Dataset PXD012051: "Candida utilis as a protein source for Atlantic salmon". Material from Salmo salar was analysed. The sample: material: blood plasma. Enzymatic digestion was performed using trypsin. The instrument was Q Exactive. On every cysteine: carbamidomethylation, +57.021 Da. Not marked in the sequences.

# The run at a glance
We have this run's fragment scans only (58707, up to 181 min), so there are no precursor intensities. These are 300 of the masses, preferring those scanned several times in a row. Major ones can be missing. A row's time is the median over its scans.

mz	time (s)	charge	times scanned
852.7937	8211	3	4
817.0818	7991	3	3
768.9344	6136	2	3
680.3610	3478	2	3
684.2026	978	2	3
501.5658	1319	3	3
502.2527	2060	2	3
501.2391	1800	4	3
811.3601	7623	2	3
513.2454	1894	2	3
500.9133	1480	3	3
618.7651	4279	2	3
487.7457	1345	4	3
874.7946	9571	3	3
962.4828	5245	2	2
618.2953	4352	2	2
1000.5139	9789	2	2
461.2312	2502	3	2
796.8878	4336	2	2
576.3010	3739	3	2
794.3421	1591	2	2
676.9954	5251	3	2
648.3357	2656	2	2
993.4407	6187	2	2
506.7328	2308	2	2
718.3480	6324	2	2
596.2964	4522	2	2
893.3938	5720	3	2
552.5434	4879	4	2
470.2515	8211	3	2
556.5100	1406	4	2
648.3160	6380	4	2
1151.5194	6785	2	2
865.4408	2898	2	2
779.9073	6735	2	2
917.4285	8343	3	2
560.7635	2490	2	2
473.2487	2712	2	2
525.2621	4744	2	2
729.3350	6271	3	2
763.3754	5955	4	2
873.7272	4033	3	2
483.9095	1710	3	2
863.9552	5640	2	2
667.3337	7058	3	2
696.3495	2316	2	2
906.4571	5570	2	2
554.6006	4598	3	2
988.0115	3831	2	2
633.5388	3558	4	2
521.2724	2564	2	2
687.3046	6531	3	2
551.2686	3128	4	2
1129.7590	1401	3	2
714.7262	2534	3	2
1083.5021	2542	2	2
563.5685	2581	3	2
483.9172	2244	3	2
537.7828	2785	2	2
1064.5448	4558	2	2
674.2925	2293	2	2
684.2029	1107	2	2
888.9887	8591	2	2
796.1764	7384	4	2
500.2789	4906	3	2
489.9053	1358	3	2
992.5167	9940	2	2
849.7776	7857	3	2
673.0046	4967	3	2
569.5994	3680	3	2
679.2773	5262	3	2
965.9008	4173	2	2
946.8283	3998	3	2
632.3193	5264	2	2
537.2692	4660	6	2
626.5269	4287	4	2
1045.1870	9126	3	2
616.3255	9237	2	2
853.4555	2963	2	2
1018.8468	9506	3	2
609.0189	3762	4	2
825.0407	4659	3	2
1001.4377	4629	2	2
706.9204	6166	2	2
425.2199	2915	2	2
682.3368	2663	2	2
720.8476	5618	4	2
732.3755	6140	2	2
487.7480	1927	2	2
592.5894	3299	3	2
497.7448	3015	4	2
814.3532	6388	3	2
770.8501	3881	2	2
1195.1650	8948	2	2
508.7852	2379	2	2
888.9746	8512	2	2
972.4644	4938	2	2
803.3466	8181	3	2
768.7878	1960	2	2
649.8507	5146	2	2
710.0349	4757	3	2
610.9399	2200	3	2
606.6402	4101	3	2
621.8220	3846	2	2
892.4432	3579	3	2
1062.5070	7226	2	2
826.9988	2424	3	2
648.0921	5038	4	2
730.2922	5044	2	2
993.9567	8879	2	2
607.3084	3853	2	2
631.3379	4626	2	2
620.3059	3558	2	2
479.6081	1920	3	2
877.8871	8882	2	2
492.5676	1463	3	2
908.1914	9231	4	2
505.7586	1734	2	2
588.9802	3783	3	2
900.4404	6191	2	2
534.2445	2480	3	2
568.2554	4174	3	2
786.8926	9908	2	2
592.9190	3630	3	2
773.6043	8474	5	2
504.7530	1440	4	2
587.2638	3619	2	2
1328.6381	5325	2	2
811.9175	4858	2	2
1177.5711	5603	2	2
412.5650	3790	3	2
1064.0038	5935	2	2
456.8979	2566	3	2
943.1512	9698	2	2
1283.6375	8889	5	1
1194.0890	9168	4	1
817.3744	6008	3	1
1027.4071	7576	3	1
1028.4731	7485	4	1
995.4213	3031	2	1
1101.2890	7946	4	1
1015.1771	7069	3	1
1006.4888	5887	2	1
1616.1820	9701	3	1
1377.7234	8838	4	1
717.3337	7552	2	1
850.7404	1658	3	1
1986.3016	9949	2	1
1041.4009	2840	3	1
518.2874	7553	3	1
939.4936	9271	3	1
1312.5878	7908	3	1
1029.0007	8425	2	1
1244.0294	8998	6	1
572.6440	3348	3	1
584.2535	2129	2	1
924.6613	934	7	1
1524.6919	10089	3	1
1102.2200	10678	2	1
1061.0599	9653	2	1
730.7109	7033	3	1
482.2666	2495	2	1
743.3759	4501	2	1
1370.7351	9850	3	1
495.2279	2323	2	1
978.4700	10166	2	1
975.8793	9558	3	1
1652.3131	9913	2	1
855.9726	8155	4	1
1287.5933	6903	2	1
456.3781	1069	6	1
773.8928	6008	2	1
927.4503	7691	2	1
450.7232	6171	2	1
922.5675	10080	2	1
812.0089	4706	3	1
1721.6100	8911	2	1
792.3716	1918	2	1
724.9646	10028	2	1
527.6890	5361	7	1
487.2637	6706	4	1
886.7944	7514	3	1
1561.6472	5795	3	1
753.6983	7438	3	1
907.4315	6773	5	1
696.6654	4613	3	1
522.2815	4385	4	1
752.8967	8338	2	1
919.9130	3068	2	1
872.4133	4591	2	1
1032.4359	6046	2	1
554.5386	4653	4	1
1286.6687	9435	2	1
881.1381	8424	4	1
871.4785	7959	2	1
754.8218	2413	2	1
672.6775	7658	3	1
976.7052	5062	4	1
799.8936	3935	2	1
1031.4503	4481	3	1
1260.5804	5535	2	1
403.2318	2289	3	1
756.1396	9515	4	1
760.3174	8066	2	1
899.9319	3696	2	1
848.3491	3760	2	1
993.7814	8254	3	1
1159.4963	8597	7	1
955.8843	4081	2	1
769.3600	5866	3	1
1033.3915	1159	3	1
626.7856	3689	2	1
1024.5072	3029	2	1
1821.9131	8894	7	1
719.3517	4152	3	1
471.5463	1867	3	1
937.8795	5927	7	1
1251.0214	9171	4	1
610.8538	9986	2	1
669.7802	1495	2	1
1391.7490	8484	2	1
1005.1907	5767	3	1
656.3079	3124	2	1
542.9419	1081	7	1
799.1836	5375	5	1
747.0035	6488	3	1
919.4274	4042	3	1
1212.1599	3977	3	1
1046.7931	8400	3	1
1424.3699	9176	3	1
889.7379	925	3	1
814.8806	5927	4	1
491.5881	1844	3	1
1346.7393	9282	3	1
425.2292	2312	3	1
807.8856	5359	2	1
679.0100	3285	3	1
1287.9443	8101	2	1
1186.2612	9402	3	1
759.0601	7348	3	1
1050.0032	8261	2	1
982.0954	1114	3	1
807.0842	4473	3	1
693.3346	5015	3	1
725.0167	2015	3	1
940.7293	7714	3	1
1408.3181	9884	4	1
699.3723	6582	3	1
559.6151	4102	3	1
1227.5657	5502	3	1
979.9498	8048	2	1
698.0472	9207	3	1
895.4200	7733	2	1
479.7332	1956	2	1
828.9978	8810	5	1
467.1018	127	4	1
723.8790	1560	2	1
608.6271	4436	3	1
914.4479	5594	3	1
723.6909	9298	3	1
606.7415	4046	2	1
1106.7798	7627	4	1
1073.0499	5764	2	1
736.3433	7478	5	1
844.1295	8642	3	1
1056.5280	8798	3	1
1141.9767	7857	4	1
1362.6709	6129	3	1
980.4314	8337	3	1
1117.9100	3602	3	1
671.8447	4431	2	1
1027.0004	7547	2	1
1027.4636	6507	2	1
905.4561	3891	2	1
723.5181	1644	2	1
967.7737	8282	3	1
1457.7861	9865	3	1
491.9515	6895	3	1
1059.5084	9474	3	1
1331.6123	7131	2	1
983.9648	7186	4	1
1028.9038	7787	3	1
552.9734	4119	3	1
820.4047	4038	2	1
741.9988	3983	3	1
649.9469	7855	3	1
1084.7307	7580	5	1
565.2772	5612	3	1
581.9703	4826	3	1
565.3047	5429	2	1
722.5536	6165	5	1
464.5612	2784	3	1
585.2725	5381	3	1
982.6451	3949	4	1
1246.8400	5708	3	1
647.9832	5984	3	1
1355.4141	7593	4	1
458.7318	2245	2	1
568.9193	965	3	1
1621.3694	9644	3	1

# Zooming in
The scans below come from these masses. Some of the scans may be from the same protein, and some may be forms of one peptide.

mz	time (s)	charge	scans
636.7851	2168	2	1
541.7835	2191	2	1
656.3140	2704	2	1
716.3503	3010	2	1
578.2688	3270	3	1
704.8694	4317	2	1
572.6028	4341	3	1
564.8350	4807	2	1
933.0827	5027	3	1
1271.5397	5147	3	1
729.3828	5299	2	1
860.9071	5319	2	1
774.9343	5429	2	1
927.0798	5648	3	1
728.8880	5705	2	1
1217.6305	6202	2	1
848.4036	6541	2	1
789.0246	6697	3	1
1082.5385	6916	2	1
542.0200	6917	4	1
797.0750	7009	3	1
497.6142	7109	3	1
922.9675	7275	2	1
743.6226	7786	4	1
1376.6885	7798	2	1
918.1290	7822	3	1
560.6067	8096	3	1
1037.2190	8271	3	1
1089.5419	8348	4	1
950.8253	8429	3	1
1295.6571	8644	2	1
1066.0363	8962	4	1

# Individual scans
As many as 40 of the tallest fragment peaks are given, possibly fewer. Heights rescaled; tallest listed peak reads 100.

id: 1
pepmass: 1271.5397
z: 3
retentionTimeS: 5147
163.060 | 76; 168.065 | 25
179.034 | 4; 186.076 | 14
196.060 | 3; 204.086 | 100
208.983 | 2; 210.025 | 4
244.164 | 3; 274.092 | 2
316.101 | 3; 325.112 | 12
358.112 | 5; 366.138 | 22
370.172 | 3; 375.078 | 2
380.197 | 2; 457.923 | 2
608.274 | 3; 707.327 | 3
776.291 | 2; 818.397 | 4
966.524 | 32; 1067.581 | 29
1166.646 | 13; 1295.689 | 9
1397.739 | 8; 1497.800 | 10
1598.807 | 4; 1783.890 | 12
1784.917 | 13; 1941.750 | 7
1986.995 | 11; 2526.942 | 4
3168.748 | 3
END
Ions assigned: 966.524 (y8), 1067.581 (y9 +T), 1166.646 (y10 +V), 1295.689 (y11 +E), 1497.800 (y13 +TT), 1598.807 (y14 +T), 818.397 (b8), 370.172 (b4-18), 168.065 (oxonium HexNAc-2H2O), 186.076 (oxonium HexNAc-H2O), 204.086 (oxonium HexNAc), 366.138 (oxonium HexHexNAc), 1783.890 (Y0), 1986.995 (Y1), 608.274 (internal-PEFYA)
Best hit: N(HexNAc2Hex10)ATTTEVTPEFYAVLK picked at isotope +2
Certainty: 90%

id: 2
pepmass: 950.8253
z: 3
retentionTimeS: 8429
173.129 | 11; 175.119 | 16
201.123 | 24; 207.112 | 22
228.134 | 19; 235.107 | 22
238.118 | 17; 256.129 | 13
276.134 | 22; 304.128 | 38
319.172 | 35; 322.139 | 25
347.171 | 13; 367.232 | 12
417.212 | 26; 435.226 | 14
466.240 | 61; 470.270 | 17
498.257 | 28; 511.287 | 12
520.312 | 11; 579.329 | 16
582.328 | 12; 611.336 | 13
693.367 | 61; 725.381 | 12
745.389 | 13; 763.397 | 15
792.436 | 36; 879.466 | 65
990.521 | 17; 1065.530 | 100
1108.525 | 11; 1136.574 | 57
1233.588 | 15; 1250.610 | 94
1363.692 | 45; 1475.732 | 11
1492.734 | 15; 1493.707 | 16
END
Ions assigned: 175.119 (y1 +R), 319.172 (y3 +GS), 466.240 (y4 +F), 579.329 (y5 +I), 693.367 (y6 +N), 792.436 (y7 +V), 879.466 (y8 +S), 1065.530 (y10 +DA), 1136.574 (y11 +A), 1250.610 (y12 +N), 1363.692 (y13 +I), 1492.734 (y14 +E), 235.107 (b2 +AY), 322.139 (b3 +S), 435.226 (b4 +L), 763.397 (b8), 990.521 (b10 +LN), 1233.588 (y12-17), 304.128 (b3-18), 417.212 (b4-18), 745.389 (b8-18), 207.112 (a2), 173.129 (internal-SL-28), 201.123 (internal-SL), 228.134 (internal-LN), 238.118 (internal-PAS-18), 256.129 (internal-PAS), 498.257 (internal-PASLE), 611.336 (internal-PASLEI)
Best hit: AYSLLSGALNPASLEINADASVNIFGSR
Certainty: 99%

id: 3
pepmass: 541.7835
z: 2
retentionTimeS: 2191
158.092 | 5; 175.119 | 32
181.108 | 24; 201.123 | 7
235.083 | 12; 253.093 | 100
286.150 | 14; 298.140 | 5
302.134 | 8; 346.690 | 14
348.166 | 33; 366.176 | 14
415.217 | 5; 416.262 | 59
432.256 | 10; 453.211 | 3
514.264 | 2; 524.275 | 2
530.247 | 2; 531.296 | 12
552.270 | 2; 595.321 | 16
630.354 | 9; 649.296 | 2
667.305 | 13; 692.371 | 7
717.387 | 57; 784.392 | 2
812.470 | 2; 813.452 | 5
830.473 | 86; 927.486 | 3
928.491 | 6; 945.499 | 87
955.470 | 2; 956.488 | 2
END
Ions assigned: 175.119 (y1 +R), 416.262 (y3 +IQ), 630.354 (y5 +VD), 717.387 (y6 +S), 830.473 (y7 +I), 945.499 (y8 +D), 253.093 (b2 +HD), 366.176 (b3 +I), 453.211 (b4 +S), 667.305 (b6 +VD), 158.092 (y1-17), 286.150 (y2-17), 514.264 (y4-17), 812.470 (y7-18), 813.452 (y7-17), 927.486 (y8-18), 235.083 (b2-18), 348.166 (b3-18), 649.296 (b6-18), 201.123 (internal-IS), 302.134 (internal-SVD), 415.217 (internal-DISV)
Best hit: HDISVDIQR
Certainty: 99%

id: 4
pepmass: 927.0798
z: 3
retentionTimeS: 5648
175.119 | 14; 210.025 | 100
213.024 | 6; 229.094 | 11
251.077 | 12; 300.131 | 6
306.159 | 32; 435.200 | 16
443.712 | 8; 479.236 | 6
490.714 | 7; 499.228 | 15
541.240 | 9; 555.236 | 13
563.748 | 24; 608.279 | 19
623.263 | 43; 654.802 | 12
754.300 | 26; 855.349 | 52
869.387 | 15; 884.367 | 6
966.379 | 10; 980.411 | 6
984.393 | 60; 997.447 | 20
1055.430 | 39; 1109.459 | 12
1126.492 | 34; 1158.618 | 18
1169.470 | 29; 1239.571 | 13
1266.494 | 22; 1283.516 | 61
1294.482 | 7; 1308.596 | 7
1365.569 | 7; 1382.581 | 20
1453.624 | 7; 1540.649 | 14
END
Ions assigned: 175.119 (y1 +R), 306.159 (y2 +M), 435.200 (y3 +E), 623.263 (y5 +GM), 754.300 (y6 +M), 855.349 (y7 +T), 984.393 (y8 +E), 1055.430 (y9 +A), 1169.470 (y10 +N), 1283.516 (y11 +N), 1382.581 (y12 +V), 1453.624 (y13 +A), 1540.649 (y14 +S), 479.236 (b4), 608.279 (b5 +E), 869.387 (b7 +FN), 997.447 (b8 +Q), 499.228 (b8^2), 1126.492 (b9 +E), 563.748 (b9^2), 1239.571 (b10 +L), 966.379 (y8-18), 1266.494 (y11-17), 1365.569 (y12-17), 490.714 (b8-17^2), 1109.459 (b9-17), 555.236 (b9-17^2), 1308.596 (b11-18), 654.802 (b11-18^2), 229.094 (internal-NN), 300.131 (internal-NNA)
Best hit: LNNHEFNQELSAVNNAETMGMEMR
Certainty: 99%

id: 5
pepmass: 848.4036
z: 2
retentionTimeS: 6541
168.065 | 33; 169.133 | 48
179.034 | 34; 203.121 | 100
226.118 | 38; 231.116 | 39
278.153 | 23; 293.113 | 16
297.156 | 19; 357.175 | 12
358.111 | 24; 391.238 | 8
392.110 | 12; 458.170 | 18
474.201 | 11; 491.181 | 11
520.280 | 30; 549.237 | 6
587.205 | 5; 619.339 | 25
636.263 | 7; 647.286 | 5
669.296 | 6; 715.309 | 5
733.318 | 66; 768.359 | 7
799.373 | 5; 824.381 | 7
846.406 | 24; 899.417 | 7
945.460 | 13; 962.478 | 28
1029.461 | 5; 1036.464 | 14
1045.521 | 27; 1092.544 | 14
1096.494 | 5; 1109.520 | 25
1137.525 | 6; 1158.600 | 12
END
Ions assigned: 278.153 (y2 +MK), 391.238 (y3 +I), 520.280 (y4 +E), 962.478 (y8), 1109.520 (y9 +M(ox)), 231.116 (b2 +MV), 474.201 (b4 +EN), 945.460 (y8-17), 1045.521 (y9-64), 1158.600 (y10-64), 203.121 (a2), 357.175 (internal-ENI), 392.110 (internal-M(ox)DE), 491.181 (internal-M(ox)DEV)
Best hit: MVENIM(ox)DEVVEIMK
Certainty: 99%

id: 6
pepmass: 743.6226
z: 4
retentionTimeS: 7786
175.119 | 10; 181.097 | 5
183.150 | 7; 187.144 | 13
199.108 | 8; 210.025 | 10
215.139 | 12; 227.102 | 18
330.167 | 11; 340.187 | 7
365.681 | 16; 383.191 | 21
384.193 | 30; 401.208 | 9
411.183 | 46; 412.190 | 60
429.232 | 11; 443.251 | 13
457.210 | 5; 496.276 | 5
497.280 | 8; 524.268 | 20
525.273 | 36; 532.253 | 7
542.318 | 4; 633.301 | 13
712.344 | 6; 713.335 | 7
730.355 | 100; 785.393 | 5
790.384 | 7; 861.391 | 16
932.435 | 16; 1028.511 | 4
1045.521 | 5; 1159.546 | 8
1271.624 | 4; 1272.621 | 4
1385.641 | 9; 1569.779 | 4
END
Ions assigned: 175.119 (y1 +R), 401.208 (y3 +PE), 532.253 (y4 +M), 633.301 (y5 +T), 730.355 (y6 +P), 365.681 (y6^2), 861.391 (y7 +M), 932.435 (y8 +A), 1045.521 (y9 +L), 1271.624 (y11 +PE), 215.139 (b2 +IT), 443.251 (b4 +LD), 542.318 (b5 +V), 384.193 (y3-17), 712.344 (y6-18), 713.335 (y6-17), 1385.641 (y12-17), 187.144 (a2), 181.097 (internal-PT-18), 199.108 (internal-PT), 227.102 (internal-PE), 330.167 (internal-TLD), 340.187 (internal-PEL), 429.232 (internal-TLDV), 457.210 (internal-PMVE), 1272.621 (y11 13C)
Best hit: ITLDVPMVETLKDNMPELAMPTMPER
Certainty: 90%

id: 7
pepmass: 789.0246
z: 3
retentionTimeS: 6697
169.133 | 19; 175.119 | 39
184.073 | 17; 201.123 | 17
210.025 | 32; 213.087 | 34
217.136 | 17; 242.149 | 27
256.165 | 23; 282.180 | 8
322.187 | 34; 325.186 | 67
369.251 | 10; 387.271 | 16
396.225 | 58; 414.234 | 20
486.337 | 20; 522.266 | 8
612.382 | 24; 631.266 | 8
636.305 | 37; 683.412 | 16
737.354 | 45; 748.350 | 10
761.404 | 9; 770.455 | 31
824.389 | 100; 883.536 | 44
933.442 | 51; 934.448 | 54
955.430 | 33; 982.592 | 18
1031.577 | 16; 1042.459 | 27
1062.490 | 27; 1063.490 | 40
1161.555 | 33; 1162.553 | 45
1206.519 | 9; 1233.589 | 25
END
Ions assigned: 175.119 (y1 +R), 322.187 (y2 +F), 522.266 (y4 +AE), 636.305 (y5 +N), 737.354 (y6 +T), 824.389 (y7 +S), 955.430 (y8 +M), 1042.459 (y9 +S), 748.350 (b7), 631.266 (b6-18), 201.123 (a2)
Best hit: LN(deam)GEFSVISPDYSMSTNAEFR
Certainty: 85%
Other contenders: anything else [15%]

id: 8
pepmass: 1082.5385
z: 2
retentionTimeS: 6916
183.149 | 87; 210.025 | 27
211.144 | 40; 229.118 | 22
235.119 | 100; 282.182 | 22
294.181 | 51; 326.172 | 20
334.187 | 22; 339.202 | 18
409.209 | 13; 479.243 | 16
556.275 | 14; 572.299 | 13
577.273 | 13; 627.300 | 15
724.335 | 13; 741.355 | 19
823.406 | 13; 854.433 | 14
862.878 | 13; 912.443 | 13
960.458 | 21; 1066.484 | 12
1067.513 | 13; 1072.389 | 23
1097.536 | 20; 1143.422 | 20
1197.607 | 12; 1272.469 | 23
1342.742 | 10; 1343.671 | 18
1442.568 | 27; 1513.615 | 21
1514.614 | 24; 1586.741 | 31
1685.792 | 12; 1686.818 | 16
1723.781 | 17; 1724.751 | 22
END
Ions assigned: 294.181 (y2 +FK), 409.209 (y3 +D), 556.275 (y4 +F), 741.355 (y6 +NA), 854.433 (y7 +L), 1097.536 (y9 +NE), 1343.671 (y11 +FV), 1586.741 (y13 +NE), 1685.792 (y14 +V), 960.458 (y16^2 +PH), 479.243 (b4), 724.335 (y6-17), 334.187 (internal-PHV), 577.273 (internal-PHVNE)
Best hit: IMPHVNEFVNELNAFDFK
Certainty: 90%

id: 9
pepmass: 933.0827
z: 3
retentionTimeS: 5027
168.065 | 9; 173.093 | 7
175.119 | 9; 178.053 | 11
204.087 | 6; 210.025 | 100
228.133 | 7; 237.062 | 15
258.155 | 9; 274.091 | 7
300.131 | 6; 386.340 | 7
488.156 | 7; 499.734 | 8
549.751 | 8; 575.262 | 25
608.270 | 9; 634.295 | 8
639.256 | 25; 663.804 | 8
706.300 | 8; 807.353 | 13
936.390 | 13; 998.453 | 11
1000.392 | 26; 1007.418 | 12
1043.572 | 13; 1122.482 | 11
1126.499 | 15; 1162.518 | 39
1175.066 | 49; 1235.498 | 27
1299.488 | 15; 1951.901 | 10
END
Ions assigned: 175.119 (y1 +R), 639.256 (y5), 1000.392 (y8 +ETM), 1299.488 (y11 +NNA), 228.133 (b2 +LN), 608.270 (b5 +NHE), 1126.499 (b9), 663.804 (b11^2 +LS), 706.300 (y6-64), 936.390 (y8-64), 1007.418 (y9-64), 300.131 (internal-NNA)
Best hit: LNNHEFNQELSAVNNAETMGM(ox)EMR picked at isotope +2
Certainty: 45%
Other contenders: LNNHEFNQELSAVNNAETMGMEM(ox)R picked at isotope +2 [40%]
The fragments leave the site open.

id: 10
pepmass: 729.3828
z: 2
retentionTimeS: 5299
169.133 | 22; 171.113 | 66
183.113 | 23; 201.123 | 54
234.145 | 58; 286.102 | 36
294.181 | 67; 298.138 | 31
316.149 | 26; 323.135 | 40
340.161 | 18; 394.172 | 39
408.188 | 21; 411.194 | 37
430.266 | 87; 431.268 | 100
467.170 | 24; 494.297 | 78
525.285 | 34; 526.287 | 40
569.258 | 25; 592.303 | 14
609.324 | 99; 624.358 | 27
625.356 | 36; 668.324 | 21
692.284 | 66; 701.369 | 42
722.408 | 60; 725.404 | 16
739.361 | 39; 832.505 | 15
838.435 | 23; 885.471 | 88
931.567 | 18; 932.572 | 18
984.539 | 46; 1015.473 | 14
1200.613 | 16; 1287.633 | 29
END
Ions assigned: 294.181 (y2 +FK), 494.297 (y4 +SI), 609.324 (y5 +N(deam)), 722.408 (y6 +L), 885.471 (y7 +Y), 984.539 (y8 +V), 1200.613 (y10 +SE), 171.113 (b2 +VA), 592.303 (y5-17), 298.138 (internal-SEV-18), 316.149 (internal-SEV)
Best hit: VASSEVYLN(deam)SIFK
Certainty: 99%

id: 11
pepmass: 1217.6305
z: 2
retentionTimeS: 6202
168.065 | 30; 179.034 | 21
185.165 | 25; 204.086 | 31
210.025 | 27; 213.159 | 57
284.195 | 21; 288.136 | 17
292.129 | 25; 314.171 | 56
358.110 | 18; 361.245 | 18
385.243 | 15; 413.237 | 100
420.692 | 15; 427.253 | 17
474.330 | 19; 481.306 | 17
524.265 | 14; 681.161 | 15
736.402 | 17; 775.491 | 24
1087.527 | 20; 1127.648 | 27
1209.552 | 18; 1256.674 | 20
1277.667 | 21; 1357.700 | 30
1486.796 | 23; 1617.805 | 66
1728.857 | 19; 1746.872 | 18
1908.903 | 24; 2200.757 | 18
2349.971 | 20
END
Ions assigned: 361.245 (y3 +TLK), 474.330 (y4 +L), 775.491 (y7 +SLT), 1127.648 (y10 +NTH), 1256.674 (y11 +E), 1486.796 (y13 +ET), 1617.805 (y14 +M), 1908.903 (y16 +YQ), 213.159 (b2 +LV), 284.195 (b3 +A), 413.237 (b4 +E), 1728.857 (y15-17), 185.165 (a2), 385.243 (a4), 292.129 (internal-YQ), 314.171 (internal-AEL)
Best hit: LVAELYQMETENTHSLTLTLK
Certainty: 99%

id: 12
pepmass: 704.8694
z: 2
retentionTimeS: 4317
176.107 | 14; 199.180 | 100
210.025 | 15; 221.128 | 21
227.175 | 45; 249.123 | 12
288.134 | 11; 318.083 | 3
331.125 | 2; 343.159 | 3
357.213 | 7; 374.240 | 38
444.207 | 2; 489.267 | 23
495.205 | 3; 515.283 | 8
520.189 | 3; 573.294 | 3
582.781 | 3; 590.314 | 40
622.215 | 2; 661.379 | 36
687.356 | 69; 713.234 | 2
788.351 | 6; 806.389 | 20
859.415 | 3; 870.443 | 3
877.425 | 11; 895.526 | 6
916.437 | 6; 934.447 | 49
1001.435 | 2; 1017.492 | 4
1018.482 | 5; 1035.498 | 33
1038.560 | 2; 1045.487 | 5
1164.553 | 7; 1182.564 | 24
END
Ions assigned: 489.267 (y4), 590.314 (y5 +T), 806.389 (y7 +TD), 877.425 (y8 +A), 934.447 (y9 +G), 1182.564 (y11 +FT), 227.175 (b2 +LI), 374.240 (b3 +F), 1035.498 (b10), 357.213 (y3-17), 859.415 (y8-18), 916.437 (y9-18), 1164.553 (y11-18), 582.781 (y11-18^2), 1017.492 (b10-18), 199.180 (a2), 221.128 (internal-FT-28), 249.123 (internal-FT), 331.125 (internal-TN(deam)N), 343.159 (internal-N(deam)NL), 444.207 (internal-TN(deam)NL)
Best hit: LIFTGATDTN(deam)NLK
Certainty: 90%
Other contenders: LIFTGATDTNN(deam)LK [5%]
The fragments leave the site open.

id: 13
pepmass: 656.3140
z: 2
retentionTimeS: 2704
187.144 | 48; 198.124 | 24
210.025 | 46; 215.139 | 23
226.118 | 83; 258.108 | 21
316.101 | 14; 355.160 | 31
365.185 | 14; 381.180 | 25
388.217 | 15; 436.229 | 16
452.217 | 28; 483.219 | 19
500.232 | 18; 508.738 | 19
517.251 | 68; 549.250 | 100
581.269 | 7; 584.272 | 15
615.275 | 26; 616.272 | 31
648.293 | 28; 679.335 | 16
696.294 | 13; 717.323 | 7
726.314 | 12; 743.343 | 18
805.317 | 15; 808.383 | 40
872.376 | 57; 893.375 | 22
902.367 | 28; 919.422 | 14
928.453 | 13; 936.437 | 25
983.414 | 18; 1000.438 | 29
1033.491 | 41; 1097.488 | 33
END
Ions assigned: 381.180 (y3 +SM(ox)K), 452.217 (y4 +A), 615.275 (y5 +Y), 743.343 (y6 +Q), 872.376 (y7 +E), 1000.438 (y8 +Q), 1097.488 (y9 +P), 549.250 (y9^2), 215.139 (b2 +LT), 388.217 (y4-64), 726.314 (y6-17), 808.383 (y7-64), 936.437 (y8-64), 983.414 (y8-17), 1033.491 (y9-64), 517.251 (y9-64^2), 679.335 (b6-18), 187.144 (a2), 355.160 (internal-PQE), 483.219 (internal-PQEQ), 717.323 (internal-PQEQYA)
Best hit: LTPQEQYASM(ox)K
Certainty: 99%

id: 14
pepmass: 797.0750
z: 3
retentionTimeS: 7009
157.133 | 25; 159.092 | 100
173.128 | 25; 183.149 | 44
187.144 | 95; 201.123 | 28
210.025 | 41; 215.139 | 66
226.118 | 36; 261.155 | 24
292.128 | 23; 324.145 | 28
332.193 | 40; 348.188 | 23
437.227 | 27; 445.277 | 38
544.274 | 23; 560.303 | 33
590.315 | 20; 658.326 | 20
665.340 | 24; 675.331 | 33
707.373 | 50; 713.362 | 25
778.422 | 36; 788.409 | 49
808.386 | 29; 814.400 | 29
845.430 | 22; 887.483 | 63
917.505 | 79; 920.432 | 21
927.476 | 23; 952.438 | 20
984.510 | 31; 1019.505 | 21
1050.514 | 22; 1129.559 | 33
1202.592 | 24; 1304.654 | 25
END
Ions assigned: 261.155 (y2 +NK), 445.277 (y4 +AI), 560.303 (y5 +N(deam)), 707.373 (y6 +F), 917.505 (y8 +PI), 788.409 (y14^2), 713.362 (b6), 814.400 (b7 +T), 984.510 (b9 +IG), 226.118 (b2-17), 292.128 (b5-17^2), 544.274 (internal-PIFN(deam)A)
Best hit: KNPEMITIGIDMEPIFN(deam)AINK
Certainty: 90%

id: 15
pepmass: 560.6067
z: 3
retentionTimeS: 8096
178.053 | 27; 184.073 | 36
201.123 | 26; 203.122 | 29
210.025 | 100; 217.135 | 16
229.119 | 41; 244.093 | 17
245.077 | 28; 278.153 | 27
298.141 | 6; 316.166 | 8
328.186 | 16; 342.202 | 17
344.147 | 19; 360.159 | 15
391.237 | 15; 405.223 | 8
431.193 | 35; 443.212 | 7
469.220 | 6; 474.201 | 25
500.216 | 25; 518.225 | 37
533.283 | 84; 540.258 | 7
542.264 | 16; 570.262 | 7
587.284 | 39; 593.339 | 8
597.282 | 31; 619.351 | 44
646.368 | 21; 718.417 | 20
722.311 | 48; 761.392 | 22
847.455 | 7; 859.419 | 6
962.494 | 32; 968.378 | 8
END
Relative to scan 5, the neutral mass is about 15.99 Da lighter. Recurring here: scan 5's b4, y2, y3 and y8.
Ions assigned: 278.153 (y2 +MK), 391.237 (y3 +I), 619.351 (y5 +VE), 718.417 (y6 +V), 847.455 (y7 +E), 962.494 (y8 +D), 360.159 (b3 +MVE), 474.201 (b4 +N), 587.284 (b5 +I), 570.262 (b5-17), 203.122 (a2), 328.186 (internal-EVV), 342.202 (internal-VEI), 344.147 (internal-DEV), 443.212 (internal-DEVV)
Best hit: MVENIMDEVVEIMK
Certainty: 99%

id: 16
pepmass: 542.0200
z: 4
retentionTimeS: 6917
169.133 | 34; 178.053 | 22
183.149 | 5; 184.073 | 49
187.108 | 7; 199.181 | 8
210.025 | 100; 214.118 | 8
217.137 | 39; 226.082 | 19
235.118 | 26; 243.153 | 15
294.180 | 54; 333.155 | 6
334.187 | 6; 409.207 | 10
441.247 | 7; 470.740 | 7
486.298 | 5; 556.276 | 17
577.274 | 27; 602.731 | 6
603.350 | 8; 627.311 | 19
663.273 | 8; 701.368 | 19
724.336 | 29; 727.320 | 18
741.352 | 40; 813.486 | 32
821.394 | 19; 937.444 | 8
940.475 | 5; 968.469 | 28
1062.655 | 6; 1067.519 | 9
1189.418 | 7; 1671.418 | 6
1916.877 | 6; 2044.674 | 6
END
Ions assigned: 294.180 (y2 +FK), 409.207 (y3 +D), 556.276 (y4 +F), 627.311 (y5 +A), 741.352 (y6 +N), 821.394 (b7), 968.469 (b8 +F), 1067.519 (b9 +V), 724.336 (y6-17), 217.137 (a2), 333.155 (internal-NAF), 334.187 (internal-PHV), 577.274 (internal-PHVNE)
Best hit: IMPHVNEFVNELNAFDFK picked at isotope +1
Certainty: 90%

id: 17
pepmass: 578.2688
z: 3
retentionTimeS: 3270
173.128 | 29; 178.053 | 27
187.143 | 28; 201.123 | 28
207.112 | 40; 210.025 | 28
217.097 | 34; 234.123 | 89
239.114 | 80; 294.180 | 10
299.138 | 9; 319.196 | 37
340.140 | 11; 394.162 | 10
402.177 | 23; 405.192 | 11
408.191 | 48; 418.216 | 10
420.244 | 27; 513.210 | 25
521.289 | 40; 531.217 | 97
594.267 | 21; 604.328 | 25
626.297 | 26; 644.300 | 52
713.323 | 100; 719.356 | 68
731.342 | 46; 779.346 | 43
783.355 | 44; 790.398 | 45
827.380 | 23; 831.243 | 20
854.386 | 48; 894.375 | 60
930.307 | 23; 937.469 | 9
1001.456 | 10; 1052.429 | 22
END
Ions assigned: 319.196 (y3 +TAK), 420.244 (y4 +T), 521.289 (y5 +T), 783.355 (y7 +DM(ox)), 854.386 (y8 +A), 1001.456 (y9 +F), 239.114 (b2 +HT), 402.177 (b3 +Y), 531.217 (b4 +E), 644.300 (b5 +I), 731.342 (b6 +S), 201.123 (y2-17), 604.328 (y6-64), 719.356 (y7-64), 513.210 (b4-18), 626.297 (b5-18), 713.323 (b6-18), 394.162 (internal-TYE)
Best hit: HTYEISFADM(ox)TTTAK picked at isotope +1
Certainty: 99%

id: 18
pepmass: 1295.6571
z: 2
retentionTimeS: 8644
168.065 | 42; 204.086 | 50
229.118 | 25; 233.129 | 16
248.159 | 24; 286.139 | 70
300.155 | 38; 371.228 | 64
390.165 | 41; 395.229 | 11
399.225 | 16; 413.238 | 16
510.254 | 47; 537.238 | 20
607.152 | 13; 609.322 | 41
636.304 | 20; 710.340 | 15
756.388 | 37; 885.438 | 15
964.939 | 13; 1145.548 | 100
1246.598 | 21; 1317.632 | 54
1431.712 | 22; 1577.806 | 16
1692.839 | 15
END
Ions assigned: 248.159 (y2 +TK), 510.254 (y4 +FD), 609.322 (y5 +V), 756.388 (y6 +F), 885.438 (y7 +E), 1145.548 (y9 +PY), 1246.598 (y10 +T), 1317.632 (y11 +A), 1577.806 (y13 +FI), 229.118 (b2 +VE), 286.139 (b3 +G), 399.225 (b4 +I), 371.228 (a4), 300.155 (internal-EGI), 390.165 (internal-PYE), 413.238 (internal-EGII), 636.304 (internal-PYEFV)
Best hit: VEGIISNSVNFIATPYEFVFDTK
Certainty: 99%

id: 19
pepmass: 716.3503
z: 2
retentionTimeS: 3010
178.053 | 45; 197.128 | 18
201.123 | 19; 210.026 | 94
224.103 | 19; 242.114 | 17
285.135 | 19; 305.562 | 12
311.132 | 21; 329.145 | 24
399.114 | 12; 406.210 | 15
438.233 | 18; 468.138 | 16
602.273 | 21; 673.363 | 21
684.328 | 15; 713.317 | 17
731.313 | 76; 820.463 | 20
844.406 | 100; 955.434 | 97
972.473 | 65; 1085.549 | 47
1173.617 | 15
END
Ions assigned: 602.273 (y6), 731.313 (y7 +E), 844.406 (y8 +L), 972.473 (y9 +Q), 1085.549 (y10 +L), 713.317 (y7-18), 955.434 (y9-17), 242.114 (b3-18), 329.145 (b4-18), 201.123 (internal-SL), 399.114 (internal-EN(-nh3)GD)
Best hit: ASTSLQLEN(-nh3)GDSVK
Certainty: 35%
Other contenders: anything else [65%]

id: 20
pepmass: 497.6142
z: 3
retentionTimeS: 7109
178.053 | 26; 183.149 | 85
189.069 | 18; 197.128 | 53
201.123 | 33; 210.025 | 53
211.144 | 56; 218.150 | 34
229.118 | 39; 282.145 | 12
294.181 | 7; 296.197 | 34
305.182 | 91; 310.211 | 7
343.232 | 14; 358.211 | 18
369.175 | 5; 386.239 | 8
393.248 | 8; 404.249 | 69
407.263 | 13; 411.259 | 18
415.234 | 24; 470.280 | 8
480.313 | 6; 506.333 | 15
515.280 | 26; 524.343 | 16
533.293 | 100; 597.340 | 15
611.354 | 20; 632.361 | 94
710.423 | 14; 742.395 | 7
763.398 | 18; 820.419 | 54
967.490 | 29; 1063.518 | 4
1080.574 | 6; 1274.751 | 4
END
Ions assigned: 218.150 (y2 +AK), 305.182 (y3 +S), 404.249 (y4 +V), 533.293 (y5 +E), 632.361 (y6 +V), 763.398 (y7 +M), 820.419 (y8 +G), 967.490 (y9 +F), 1080.574 (y10 +L), 411.259 (b4), 524.343 (b5 +L), 201.123 (y2-17), 386.239 (y4-18), 515.280 (y5-18), 197.128 (b2-18), 296.197 (b3-18), 393.248 (b4-18), 506.333 (b5-18), 710.423 (b7-18), 183.149 (internal-PL-28), 189.069 (internal-GM), 211.144 (internal-PL), 229.118 (internal-VE), 310.211 (internal-VPL), 358.211 (internal-PLF), 415.234 (internal-PLFG)
Best hit: LTVPLFGMVEVSAK
Certainty: 99%

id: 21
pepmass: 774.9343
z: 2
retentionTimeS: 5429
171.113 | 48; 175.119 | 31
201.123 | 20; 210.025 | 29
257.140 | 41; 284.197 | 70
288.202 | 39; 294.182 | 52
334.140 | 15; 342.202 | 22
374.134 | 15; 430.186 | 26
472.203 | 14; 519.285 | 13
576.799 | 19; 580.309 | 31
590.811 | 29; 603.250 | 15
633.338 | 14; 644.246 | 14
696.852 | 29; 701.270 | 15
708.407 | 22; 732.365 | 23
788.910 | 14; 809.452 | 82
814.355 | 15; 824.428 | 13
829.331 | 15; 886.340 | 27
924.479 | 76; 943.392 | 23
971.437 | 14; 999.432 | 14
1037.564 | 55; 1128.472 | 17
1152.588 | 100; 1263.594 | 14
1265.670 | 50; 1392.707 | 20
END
Ions assigned: 175.119 (y1 +R), 288.202 (y2 +I), 580.309 (y4 +YE), 708.407 (y5 +K), 809.452 (y6 +T), 924.479 (y7 +D), 1037.564 (y8 +I), 519.285 (y8^2), 1152.588 (y9 +D), 576.799 (y9^2), 1265.670 (y10 +L), 633.338 (y10^2), 171.113 (b2 +GL), 284.197 (b3 +L), 342.202 (internal-LLD)
Best hit: GLLLDIDTKYEIR
Certainty: 99%

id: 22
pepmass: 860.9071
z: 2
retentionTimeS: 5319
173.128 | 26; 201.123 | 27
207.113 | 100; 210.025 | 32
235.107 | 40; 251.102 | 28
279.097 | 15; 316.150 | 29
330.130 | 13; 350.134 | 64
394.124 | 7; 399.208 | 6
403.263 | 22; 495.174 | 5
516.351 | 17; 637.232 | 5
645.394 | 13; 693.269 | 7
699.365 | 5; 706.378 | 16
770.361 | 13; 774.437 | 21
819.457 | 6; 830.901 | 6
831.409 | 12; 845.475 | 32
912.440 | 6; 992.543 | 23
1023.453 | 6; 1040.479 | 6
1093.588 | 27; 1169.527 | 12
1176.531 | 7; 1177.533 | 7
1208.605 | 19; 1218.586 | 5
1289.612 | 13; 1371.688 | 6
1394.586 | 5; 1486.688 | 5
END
Ions assigned: 403.263 (y3 +KQK), 516.351 (y4 +L), 645.394 (y5 +E), 774.437 (y6 +E), 845.475 (y7 +A), 992.543 (y8 +F), 1093.588 (y9 +T), 1208.605 (y10 +D), 1371.688 (y11 +Y), 1486.688 (y12 +D), 235.107 (b2 +SF), 350.134 (b3 +D), 207.113 (a2), 251.102 (internal-DY-28), 279.097 (internal-DY), 330.130 (internal-AEE), 394.124 (internal-DYD), 495.174 (internal-DYDT)
Best hit: SFDYDTFAEELKQK
Certainty: 99%

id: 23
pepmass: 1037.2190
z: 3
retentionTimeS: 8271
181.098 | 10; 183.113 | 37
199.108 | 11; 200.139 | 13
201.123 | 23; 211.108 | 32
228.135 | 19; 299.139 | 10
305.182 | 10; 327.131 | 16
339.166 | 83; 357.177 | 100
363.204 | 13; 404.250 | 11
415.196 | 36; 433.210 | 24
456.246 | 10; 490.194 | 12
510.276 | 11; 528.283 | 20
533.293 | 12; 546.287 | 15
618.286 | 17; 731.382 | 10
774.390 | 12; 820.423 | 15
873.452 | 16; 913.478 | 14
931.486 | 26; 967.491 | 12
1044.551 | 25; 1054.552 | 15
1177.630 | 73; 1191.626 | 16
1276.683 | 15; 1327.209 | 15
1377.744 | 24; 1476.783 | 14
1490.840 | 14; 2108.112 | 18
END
Ions assigned: 305.182 (y3 +SAK), 404.250 (y4 +V), 533.293 (y5 +E), 820.423 (y8 +GMV), 967.491 (y9 +F), 1177.630 (y11 +PL), 1377.744 (y13 +TV), 1490.840 (y14 +L), 2108.112 (y19), 1054.552 (y19^2), 1327.209 (y24^2), 357.177 (b3 +EVQ), 456.246 (b4 +V), 200.139 (y2-18), 211.108 (b2-18), 339.166 (b3-18), 201.123 (a2), 181.098 (internal-PT-18), 199.108 (internal-PT), 228.135 (internal-VQ), 327.131 (internal-PND), 433.210 (internal-PTFS), 490.194 (internal-PNDY), 618.286 (internal-PNDYK)
Best hit: EVQVPTFSIPNDYKLTVPLFGMVEVSAK picked at isotope +1
Certainty: 90%

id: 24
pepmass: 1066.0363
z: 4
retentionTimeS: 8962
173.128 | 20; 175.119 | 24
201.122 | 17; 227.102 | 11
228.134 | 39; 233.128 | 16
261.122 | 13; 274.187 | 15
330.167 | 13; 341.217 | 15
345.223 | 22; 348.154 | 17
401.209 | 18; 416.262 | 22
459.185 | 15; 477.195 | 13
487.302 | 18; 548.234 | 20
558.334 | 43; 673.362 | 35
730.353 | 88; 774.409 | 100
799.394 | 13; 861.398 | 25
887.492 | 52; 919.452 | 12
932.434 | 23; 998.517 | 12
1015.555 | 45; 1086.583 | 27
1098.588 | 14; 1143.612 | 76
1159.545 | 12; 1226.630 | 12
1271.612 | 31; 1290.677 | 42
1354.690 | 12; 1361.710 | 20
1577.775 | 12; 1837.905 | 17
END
Ions assigned: 175.119 (y1 +R), 730.353 (y6), 861.398 (y7 +M), 932.434 (y8 +A), 1271.612 (y11 +PEL), 201.122 (b2 +SL), 330.167 (b3 +E), 401.209 (b4 +A), 1159.545 (b10), 173.128 (a2)
Best hit: SLEAVNIWMDKITLDVPMVETLKDNMPELAMPTMPER picked at isotope +3
Certainty: 85%
Other contenders: SLEAVNIWMDKITLDVPMVETLKDN(deam)MPELAMPTMPER picked at isotope +2 [5%]
The extra dalton could be deamidation or an isotope peak.

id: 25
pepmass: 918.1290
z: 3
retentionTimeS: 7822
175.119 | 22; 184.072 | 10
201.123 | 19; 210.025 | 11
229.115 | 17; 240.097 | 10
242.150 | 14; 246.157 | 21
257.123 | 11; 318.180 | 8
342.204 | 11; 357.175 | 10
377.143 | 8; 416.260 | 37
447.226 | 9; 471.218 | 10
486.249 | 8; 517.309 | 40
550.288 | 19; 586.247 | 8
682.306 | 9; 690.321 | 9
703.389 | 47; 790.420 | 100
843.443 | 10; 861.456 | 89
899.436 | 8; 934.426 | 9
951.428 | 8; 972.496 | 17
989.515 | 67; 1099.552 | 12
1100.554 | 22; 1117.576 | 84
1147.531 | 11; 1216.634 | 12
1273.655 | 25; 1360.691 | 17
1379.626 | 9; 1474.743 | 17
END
Ions assigned: 175.119 (y1 +R), 246.157 (y2 +A), 416.260 (y4 +GL), 517.309 (y5 +T), 703.389 (y6 +W), 790.420 (y7 +S), 861.456 (y8 +A), 989.515 (y9 +Q), 1117.576 (y10 +Q), 1216.634 (y11 +V), 1273.655 (y12 +G), 1360.691 (y13 +S), 1474.743 (y14 +N), 229.115 (b2 +ID), 342.204 (b3 +L), 843.443 (y8-18), 972.496 (y9-17), 486.249 (y9-18^2), 1099.552 (y10-18), 1100.554 (y10-17), 550.288 (y10-18^2), 682.306 (b6-17), 899.436 (b8-18), 1147.531 (b10-18), 201.123 (a2), 242.150 (internal-LQ), 257.123 (internal-QQ), 357.175 (internal-DLQ), 377.143 (internal-NDF), 471.218 (internal-DLQN)
Best hit: IDLQNDFAFTLNSGVQQASWTGLAR
Certainty: 99%

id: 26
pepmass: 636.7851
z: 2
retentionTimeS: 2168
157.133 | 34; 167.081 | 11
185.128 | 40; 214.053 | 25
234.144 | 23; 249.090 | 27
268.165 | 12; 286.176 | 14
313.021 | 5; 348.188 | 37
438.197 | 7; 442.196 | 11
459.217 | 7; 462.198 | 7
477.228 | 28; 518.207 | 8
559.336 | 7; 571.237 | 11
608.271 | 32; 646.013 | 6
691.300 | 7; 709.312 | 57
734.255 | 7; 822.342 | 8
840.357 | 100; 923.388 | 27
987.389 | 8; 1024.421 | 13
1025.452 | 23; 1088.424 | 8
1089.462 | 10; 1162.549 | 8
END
Ions assigned: 234.144 (y2 +SK), 348.188 (y3 +N), 477.228 (y4 +E), 608.271 (y5 +M), 709.312 (y6 +T), 840.357 (y7 +M), 987.389 (y8 +M(ox)), 185.128 (b2 +IA), 286.176 (b3 +T), 459.217 (y4-18), 691.300 (y6-18), 822.342 (y7-18), 923.388 (y8-64), 571.237 (y10-18^2), 268.165 (b3-18), 157.133 (a2), 249.090 (internal-TM(ox))
Best hit: IATM(ox)MTMENSK
Certainty: 98%

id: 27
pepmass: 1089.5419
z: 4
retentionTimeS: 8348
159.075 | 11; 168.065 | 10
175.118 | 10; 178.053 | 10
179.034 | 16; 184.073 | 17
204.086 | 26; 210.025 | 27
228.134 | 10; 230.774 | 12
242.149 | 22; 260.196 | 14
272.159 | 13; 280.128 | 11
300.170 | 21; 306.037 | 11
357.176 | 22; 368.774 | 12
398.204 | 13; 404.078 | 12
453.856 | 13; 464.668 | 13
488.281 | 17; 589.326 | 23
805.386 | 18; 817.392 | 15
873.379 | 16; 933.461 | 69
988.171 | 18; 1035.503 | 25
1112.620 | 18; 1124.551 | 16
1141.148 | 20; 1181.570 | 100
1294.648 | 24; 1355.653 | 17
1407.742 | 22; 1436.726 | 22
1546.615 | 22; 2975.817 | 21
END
Ions assigned: 260.196 (y2 +LK), 488.281 (y4 +NN), 589.326 (y5 +T), 933.461 (y9), 1181.570 (y11 +FT), 1294.648 (y12 +I), 1407.742 (y13 +L), 159.075 (b2 +SA), 272.159 (b3 +I), 357.176 (internal-IQD)
Best hit: SAIQDYSDEGTQKYDMQIVMSLNTVKLIFTGATDTNNLK picked at isotope +2
Certainty: 55%
Other contenders: anything else [45%]

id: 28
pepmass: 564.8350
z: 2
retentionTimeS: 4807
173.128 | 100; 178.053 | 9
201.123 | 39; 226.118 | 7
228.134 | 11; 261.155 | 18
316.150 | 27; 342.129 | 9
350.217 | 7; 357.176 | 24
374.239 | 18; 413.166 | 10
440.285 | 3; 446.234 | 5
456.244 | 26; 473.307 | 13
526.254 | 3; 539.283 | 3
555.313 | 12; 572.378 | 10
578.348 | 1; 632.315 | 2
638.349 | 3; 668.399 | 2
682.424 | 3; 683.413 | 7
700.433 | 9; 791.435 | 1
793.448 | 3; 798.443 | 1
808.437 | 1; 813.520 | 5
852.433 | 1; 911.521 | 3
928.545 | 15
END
Ions assigned: 261.155 (y2 +NK), 374.239 (y3 +L), 473.307 (y4 +V), 572.378 (y5 +V), 700.433 (y6 +Q), 813.520 (y7 +I), 928.545 (y8 +D), 201.123 (b2 +SI), 316.150 (b3 +D), 683.413 (y6-17), 911.521 (y8-17), 539.283 (b5-18), 638.349 (b6-18), 173.128 (a2), 228.134 (internal-QV), 357.176 (internal-DIQ), 440.285 (internal-IQVV), 456.244 (internal-DIQV)
Best hit: SIDIQVVLNK
Certainty: 99%

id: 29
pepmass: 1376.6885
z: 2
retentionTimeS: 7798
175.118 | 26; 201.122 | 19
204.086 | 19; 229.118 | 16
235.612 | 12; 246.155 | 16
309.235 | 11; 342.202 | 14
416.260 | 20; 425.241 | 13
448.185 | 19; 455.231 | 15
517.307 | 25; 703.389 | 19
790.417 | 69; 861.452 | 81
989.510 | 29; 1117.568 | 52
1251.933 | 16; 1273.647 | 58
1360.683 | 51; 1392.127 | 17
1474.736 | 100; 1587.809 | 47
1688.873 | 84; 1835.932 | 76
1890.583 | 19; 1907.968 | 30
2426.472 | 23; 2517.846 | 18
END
Same neutral mass as scan 25, in a different charge state and at about the same time. Recurring here: scan 25's y6, y7, y8, y9, y10, y12, y13 and y14.
Ions assigned: 175.118 (y1 +R), 246.155 (y2 +A), 416.260 (y4 +GL), 517.307 (y5 +T), 703.389 (y6 +W), 790.417 (y7 +S), 861.452 (y8 +A), 989.510 (y9 +Q), 1117.568 (y10 +Q), 1273.647 (y12 +GV), 1360.683 (y13 +S), 1474.736 (y14 +N), 1587.809 (y15 +L), 1688.873 (y16 +T), 1835.932 (y17 +F), 229.118 (b2 +ID), 342.202 (b3 +L), 201.122 (a2)
Best hit: IDLQNDFAFTLNSGVQQASWTGLAR
Certainty: 99%

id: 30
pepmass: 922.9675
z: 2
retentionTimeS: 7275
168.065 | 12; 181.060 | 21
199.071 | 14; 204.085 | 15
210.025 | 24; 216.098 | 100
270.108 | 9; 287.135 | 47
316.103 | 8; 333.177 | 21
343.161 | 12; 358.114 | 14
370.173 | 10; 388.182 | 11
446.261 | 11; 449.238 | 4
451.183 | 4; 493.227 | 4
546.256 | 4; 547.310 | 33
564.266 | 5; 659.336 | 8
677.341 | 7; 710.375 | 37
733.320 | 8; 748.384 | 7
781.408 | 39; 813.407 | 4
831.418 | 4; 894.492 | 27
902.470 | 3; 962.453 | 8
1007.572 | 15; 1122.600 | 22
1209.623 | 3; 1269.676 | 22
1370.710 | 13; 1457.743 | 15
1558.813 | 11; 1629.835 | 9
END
Ions assigned: 333.177 (y3 +DAK), 446.261 (y4 +L), 547.310 (y5 +T), 710.375 (y6 +Y), 781.408 (y7 +A), 894.492 (y8 +L), 1007.572 (y9 +L), 1122.600 (y10 +D), 1269.676 (y11 +F), 1370.710 (y12 +T), 1457.743 (y13 +S), 1558.813 (y14 +T), 1629.835 (y15 +A), 216.098 (b2 +SQ), 287.135 (b3 +A), 388.182 (b4 +T), 199.071 (b2-17), 270.108 (b3-17), 370.173 (b4-18), 449.238 (internal-LAYT), 451.183 (internal-STFD), 493.227 (internal-YTLD)
Best hit: SQATSTFDLLAYTLDAK
Certainty: 99%

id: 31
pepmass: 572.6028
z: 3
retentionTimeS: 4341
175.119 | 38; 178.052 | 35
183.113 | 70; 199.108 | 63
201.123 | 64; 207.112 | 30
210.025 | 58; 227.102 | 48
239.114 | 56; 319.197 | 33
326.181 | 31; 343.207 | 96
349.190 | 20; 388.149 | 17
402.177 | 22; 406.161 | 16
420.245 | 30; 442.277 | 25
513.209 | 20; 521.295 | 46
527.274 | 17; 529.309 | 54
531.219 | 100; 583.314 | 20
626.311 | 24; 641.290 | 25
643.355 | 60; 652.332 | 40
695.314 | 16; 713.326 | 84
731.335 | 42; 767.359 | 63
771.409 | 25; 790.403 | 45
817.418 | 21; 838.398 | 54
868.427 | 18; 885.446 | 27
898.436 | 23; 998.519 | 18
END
Ions assigned: 319.197 (y3 +TAK), 420.245 (y4 +T), 521.295 (y5 +T), 652.332 (y6 +M), 767.359 (y7 +D), 838.398 (y8 +A), 239.114 (b2 +HT), 402.177 (b3 +Y), 531.219 (b4 +E), 731.335 (b6 +IS), 201.123 (y2-17), 513.209 (b4-18), 713.326 (b6-18)
Best hit: HTYEISFADMTTTAK
Certainty: 99%

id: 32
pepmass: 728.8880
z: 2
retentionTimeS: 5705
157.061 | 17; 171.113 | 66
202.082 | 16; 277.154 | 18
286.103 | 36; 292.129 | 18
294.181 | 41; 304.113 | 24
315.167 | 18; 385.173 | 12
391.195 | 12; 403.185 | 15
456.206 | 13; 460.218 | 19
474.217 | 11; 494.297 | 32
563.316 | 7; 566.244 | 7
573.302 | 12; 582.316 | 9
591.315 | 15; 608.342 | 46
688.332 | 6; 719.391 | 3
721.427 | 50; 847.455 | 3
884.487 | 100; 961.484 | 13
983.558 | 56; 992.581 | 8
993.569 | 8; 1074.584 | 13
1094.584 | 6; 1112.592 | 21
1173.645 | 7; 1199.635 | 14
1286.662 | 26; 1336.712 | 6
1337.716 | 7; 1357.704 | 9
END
Compared with scan 10, this peptide measures about 0.99 Da lighter. Shared peaks include that scan's b2, y2 and y4. Moved by the same mass: that scan's y5 to 608.342, y6 to 721.427, y7 to 884.487, y8 to 983.558, y10 to 1199.635.
Ions assigned: 294.181 (y2 +FK), 494.297 (y4 +SI), 608.342 (y5 +N), 721.427 (y6 +L), 884.487 (y7 +Y), 983.558 (y8 +V), 1112.592 (y9 +E), 1199.635 (y10 +S), 1286.662 (y11 +S), 1357.704 (y12 +A), 171.113 (b2 +VA), 474.217 (b5 +SSE), 277.154 (y2-17), 591.315 (y5-17), 1094.584 (y9-18), 456.206 (b5-18), 286.103 (internal-SSE-18), 304.113 (internal-SSE), 315.167 (internal-LNS), 391.195 (internal-YLN), 403.185 (internal-SSEV)
Best hit: VASSEVYLNSIFK
Certainty: 99%
Looks chimeric with: SGGEYQLIYVLNQDTIKDK (3+, m/z 728.71): 202.082 (b3), 719.391 (y6), 847.455 (y7), 1074.584 (y9), 1173.645 (y10), 1336.712 (y11)

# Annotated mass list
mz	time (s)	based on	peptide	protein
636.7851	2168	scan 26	IATM(ox)MTMENSK	Apolipoprotein B-100 (A0A1S3M854)
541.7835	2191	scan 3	HDISVDIQR	Apolipoprotein B-100 (A0A1S3M854)
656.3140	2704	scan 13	LTPQEQYASM(ox)K	Apolipoprotein B-100 (A0A1S3M854)
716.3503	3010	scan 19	ASTSLQLEN(-nh3)GDSVK (only a guess)	Apolipoprotein B-100 (A0A1S3M854), if the peptide is right
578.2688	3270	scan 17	HTYEISFADM(ox)TTTAK picked at isotope +1	Apolipoprotein B-100 (A0A1S3M854)
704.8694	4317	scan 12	LIFTGATDTN(deam)NLK (site uncertain)	Apolipoprotein B-100 (A0A1S3M854)
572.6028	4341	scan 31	HTYEISFADMTTTAK	Apolipoprotein B-100 (A0A1S3M854)
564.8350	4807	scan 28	SIDIQVVLNK	Apolipoprotein B-100 (A0A1S3M854)
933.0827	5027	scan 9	LNNHEFNQELSAVNNAETMGM(ox)EMR picked at isotope +2 (site uncertain)	Apolipoprotein B-100 (A0A1S3M854)
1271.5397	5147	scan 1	N(HexNAc2Hex10)ATTTEVTPEFYAVLK picked at isotope +2	Apolipoprotein B-100 (A0A1S3M854)
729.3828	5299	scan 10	VASSEVYLN(deam)SIFK	Apolipoprotein B-100 (A0A1S3M854)
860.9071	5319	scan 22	SFDYDTFAEELKQK	Apolipoprotein B-100 (A0A1S3M854)
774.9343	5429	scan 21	GLLLDIDTKYEIR	Apolipoprotein B-100 (A0A1S3M854)
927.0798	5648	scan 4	LNNHEFNQELSAVNNAETMGMEMR	Apolipoprotein B-100 (A0A1S3M854)
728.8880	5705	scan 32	VASSEVYLNSIFK	Apolipoprotein B-100 (A0A1S3M854)
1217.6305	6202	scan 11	LVAELYQMETENTHSLTLTLK	Apolipoprotein B-100 (A0A1S3M854)
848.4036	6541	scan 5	MVENIM(ox)DEVVEIMK	Apolipoprotein B-100 (A0A1S3M854)
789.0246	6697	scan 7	LN(deam)GEFSVISPDYSMSTNAEFR	Apolipoprotein B-100 (A0A1S3M854)
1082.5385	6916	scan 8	IMPHVNEFVNELNAFDFK	Apolipoprotein B-100 (A0A1S3M854)
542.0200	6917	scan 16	IMPHVNEFVNELNAFDFK picked at isotope +1	Apolipoprotein B-100 (A0A1S3M854)
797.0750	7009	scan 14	KNPEMITIGIDMEPIFN(deam)AINK	Apolipoprotein B-100 (A0A1S3M854)
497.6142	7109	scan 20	LTVPLFGMVEVSAK	Apolipoprotein B-100 (A0A1S3M854)
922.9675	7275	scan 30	SQATSTFDLLAYTLDAK	Apolipoprotein B-100 (A0A1S3M854)
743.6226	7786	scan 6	ITLDVPMVETLKDNMPELAMPTMPER	Apolipoprotein B-100 (A0A1S3M854)
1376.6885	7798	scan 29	IDLQNDFAFTLNSGVQQASWTGLAR	Apolipoprotein B-100 (A0A1S3M854)
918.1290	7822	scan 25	IDLQNDFAFTLNSGVQQASWTGLAR	Apolipoprotein B-100 (A0A1S3M854)
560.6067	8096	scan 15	MVENIMDEVVEIMK	Apolipoprotein B-100 (A0A1S3M854)
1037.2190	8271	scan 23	EVQVPTFSIPNDYKLTVPLFGMVEVSAK picked at isotope +1	Apolipoprotein B-100 (A0A1S3M854)
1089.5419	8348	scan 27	SAIQDYSDEGTQKYDMQIVMSLNTVKLIFTGATDTNNLK picked at isotope +2 (uncertain)	Apolipoprotein B-100 (A0A1S3M854), if the peptide is right
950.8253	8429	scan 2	AYSLLSGALNPASLEINADASVNIFGSR	Apolipoprotein B-100 (A0A1S3M854)
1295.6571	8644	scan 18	VEGIISNSVNFIATPYEFVFDTK	Apolipoprotein B-100 (A0A1S3M854)
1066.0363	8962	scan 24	SLEAVNIWMDKITLDVPMVETLKDNMPELAMPTMPER picked at isotope +3	Apolipoprotein B-100 (A0A1S3M854)

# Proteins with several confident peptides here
- Scans 1, 2, 3, 4, 5, 6, 7, 8, 9, 10, 11, 12, 13, 14, 15, 16, 17, 18, 20, 21, 22, 23, 24, 25, 26, 28, 29, 30, 31 and 32: 24 peptides of Apolipoprotein B-100 (LOC106571178, A0A1S3M854). These scans cover residues 1219-1255, 1313-1340, 1592-1619, 1684-1696, 1723-1743, 1763-1771, 1820-1834, 1954-1964, 1969-1992, 2043-2066, 2158-2171, 2188-2215, 2234-2247, 2260-2313, 2459-2471, 2531-2553, 2570-2594 and 2676-2696 of its 3313 residues. Scans 19 and 27 may belong here too.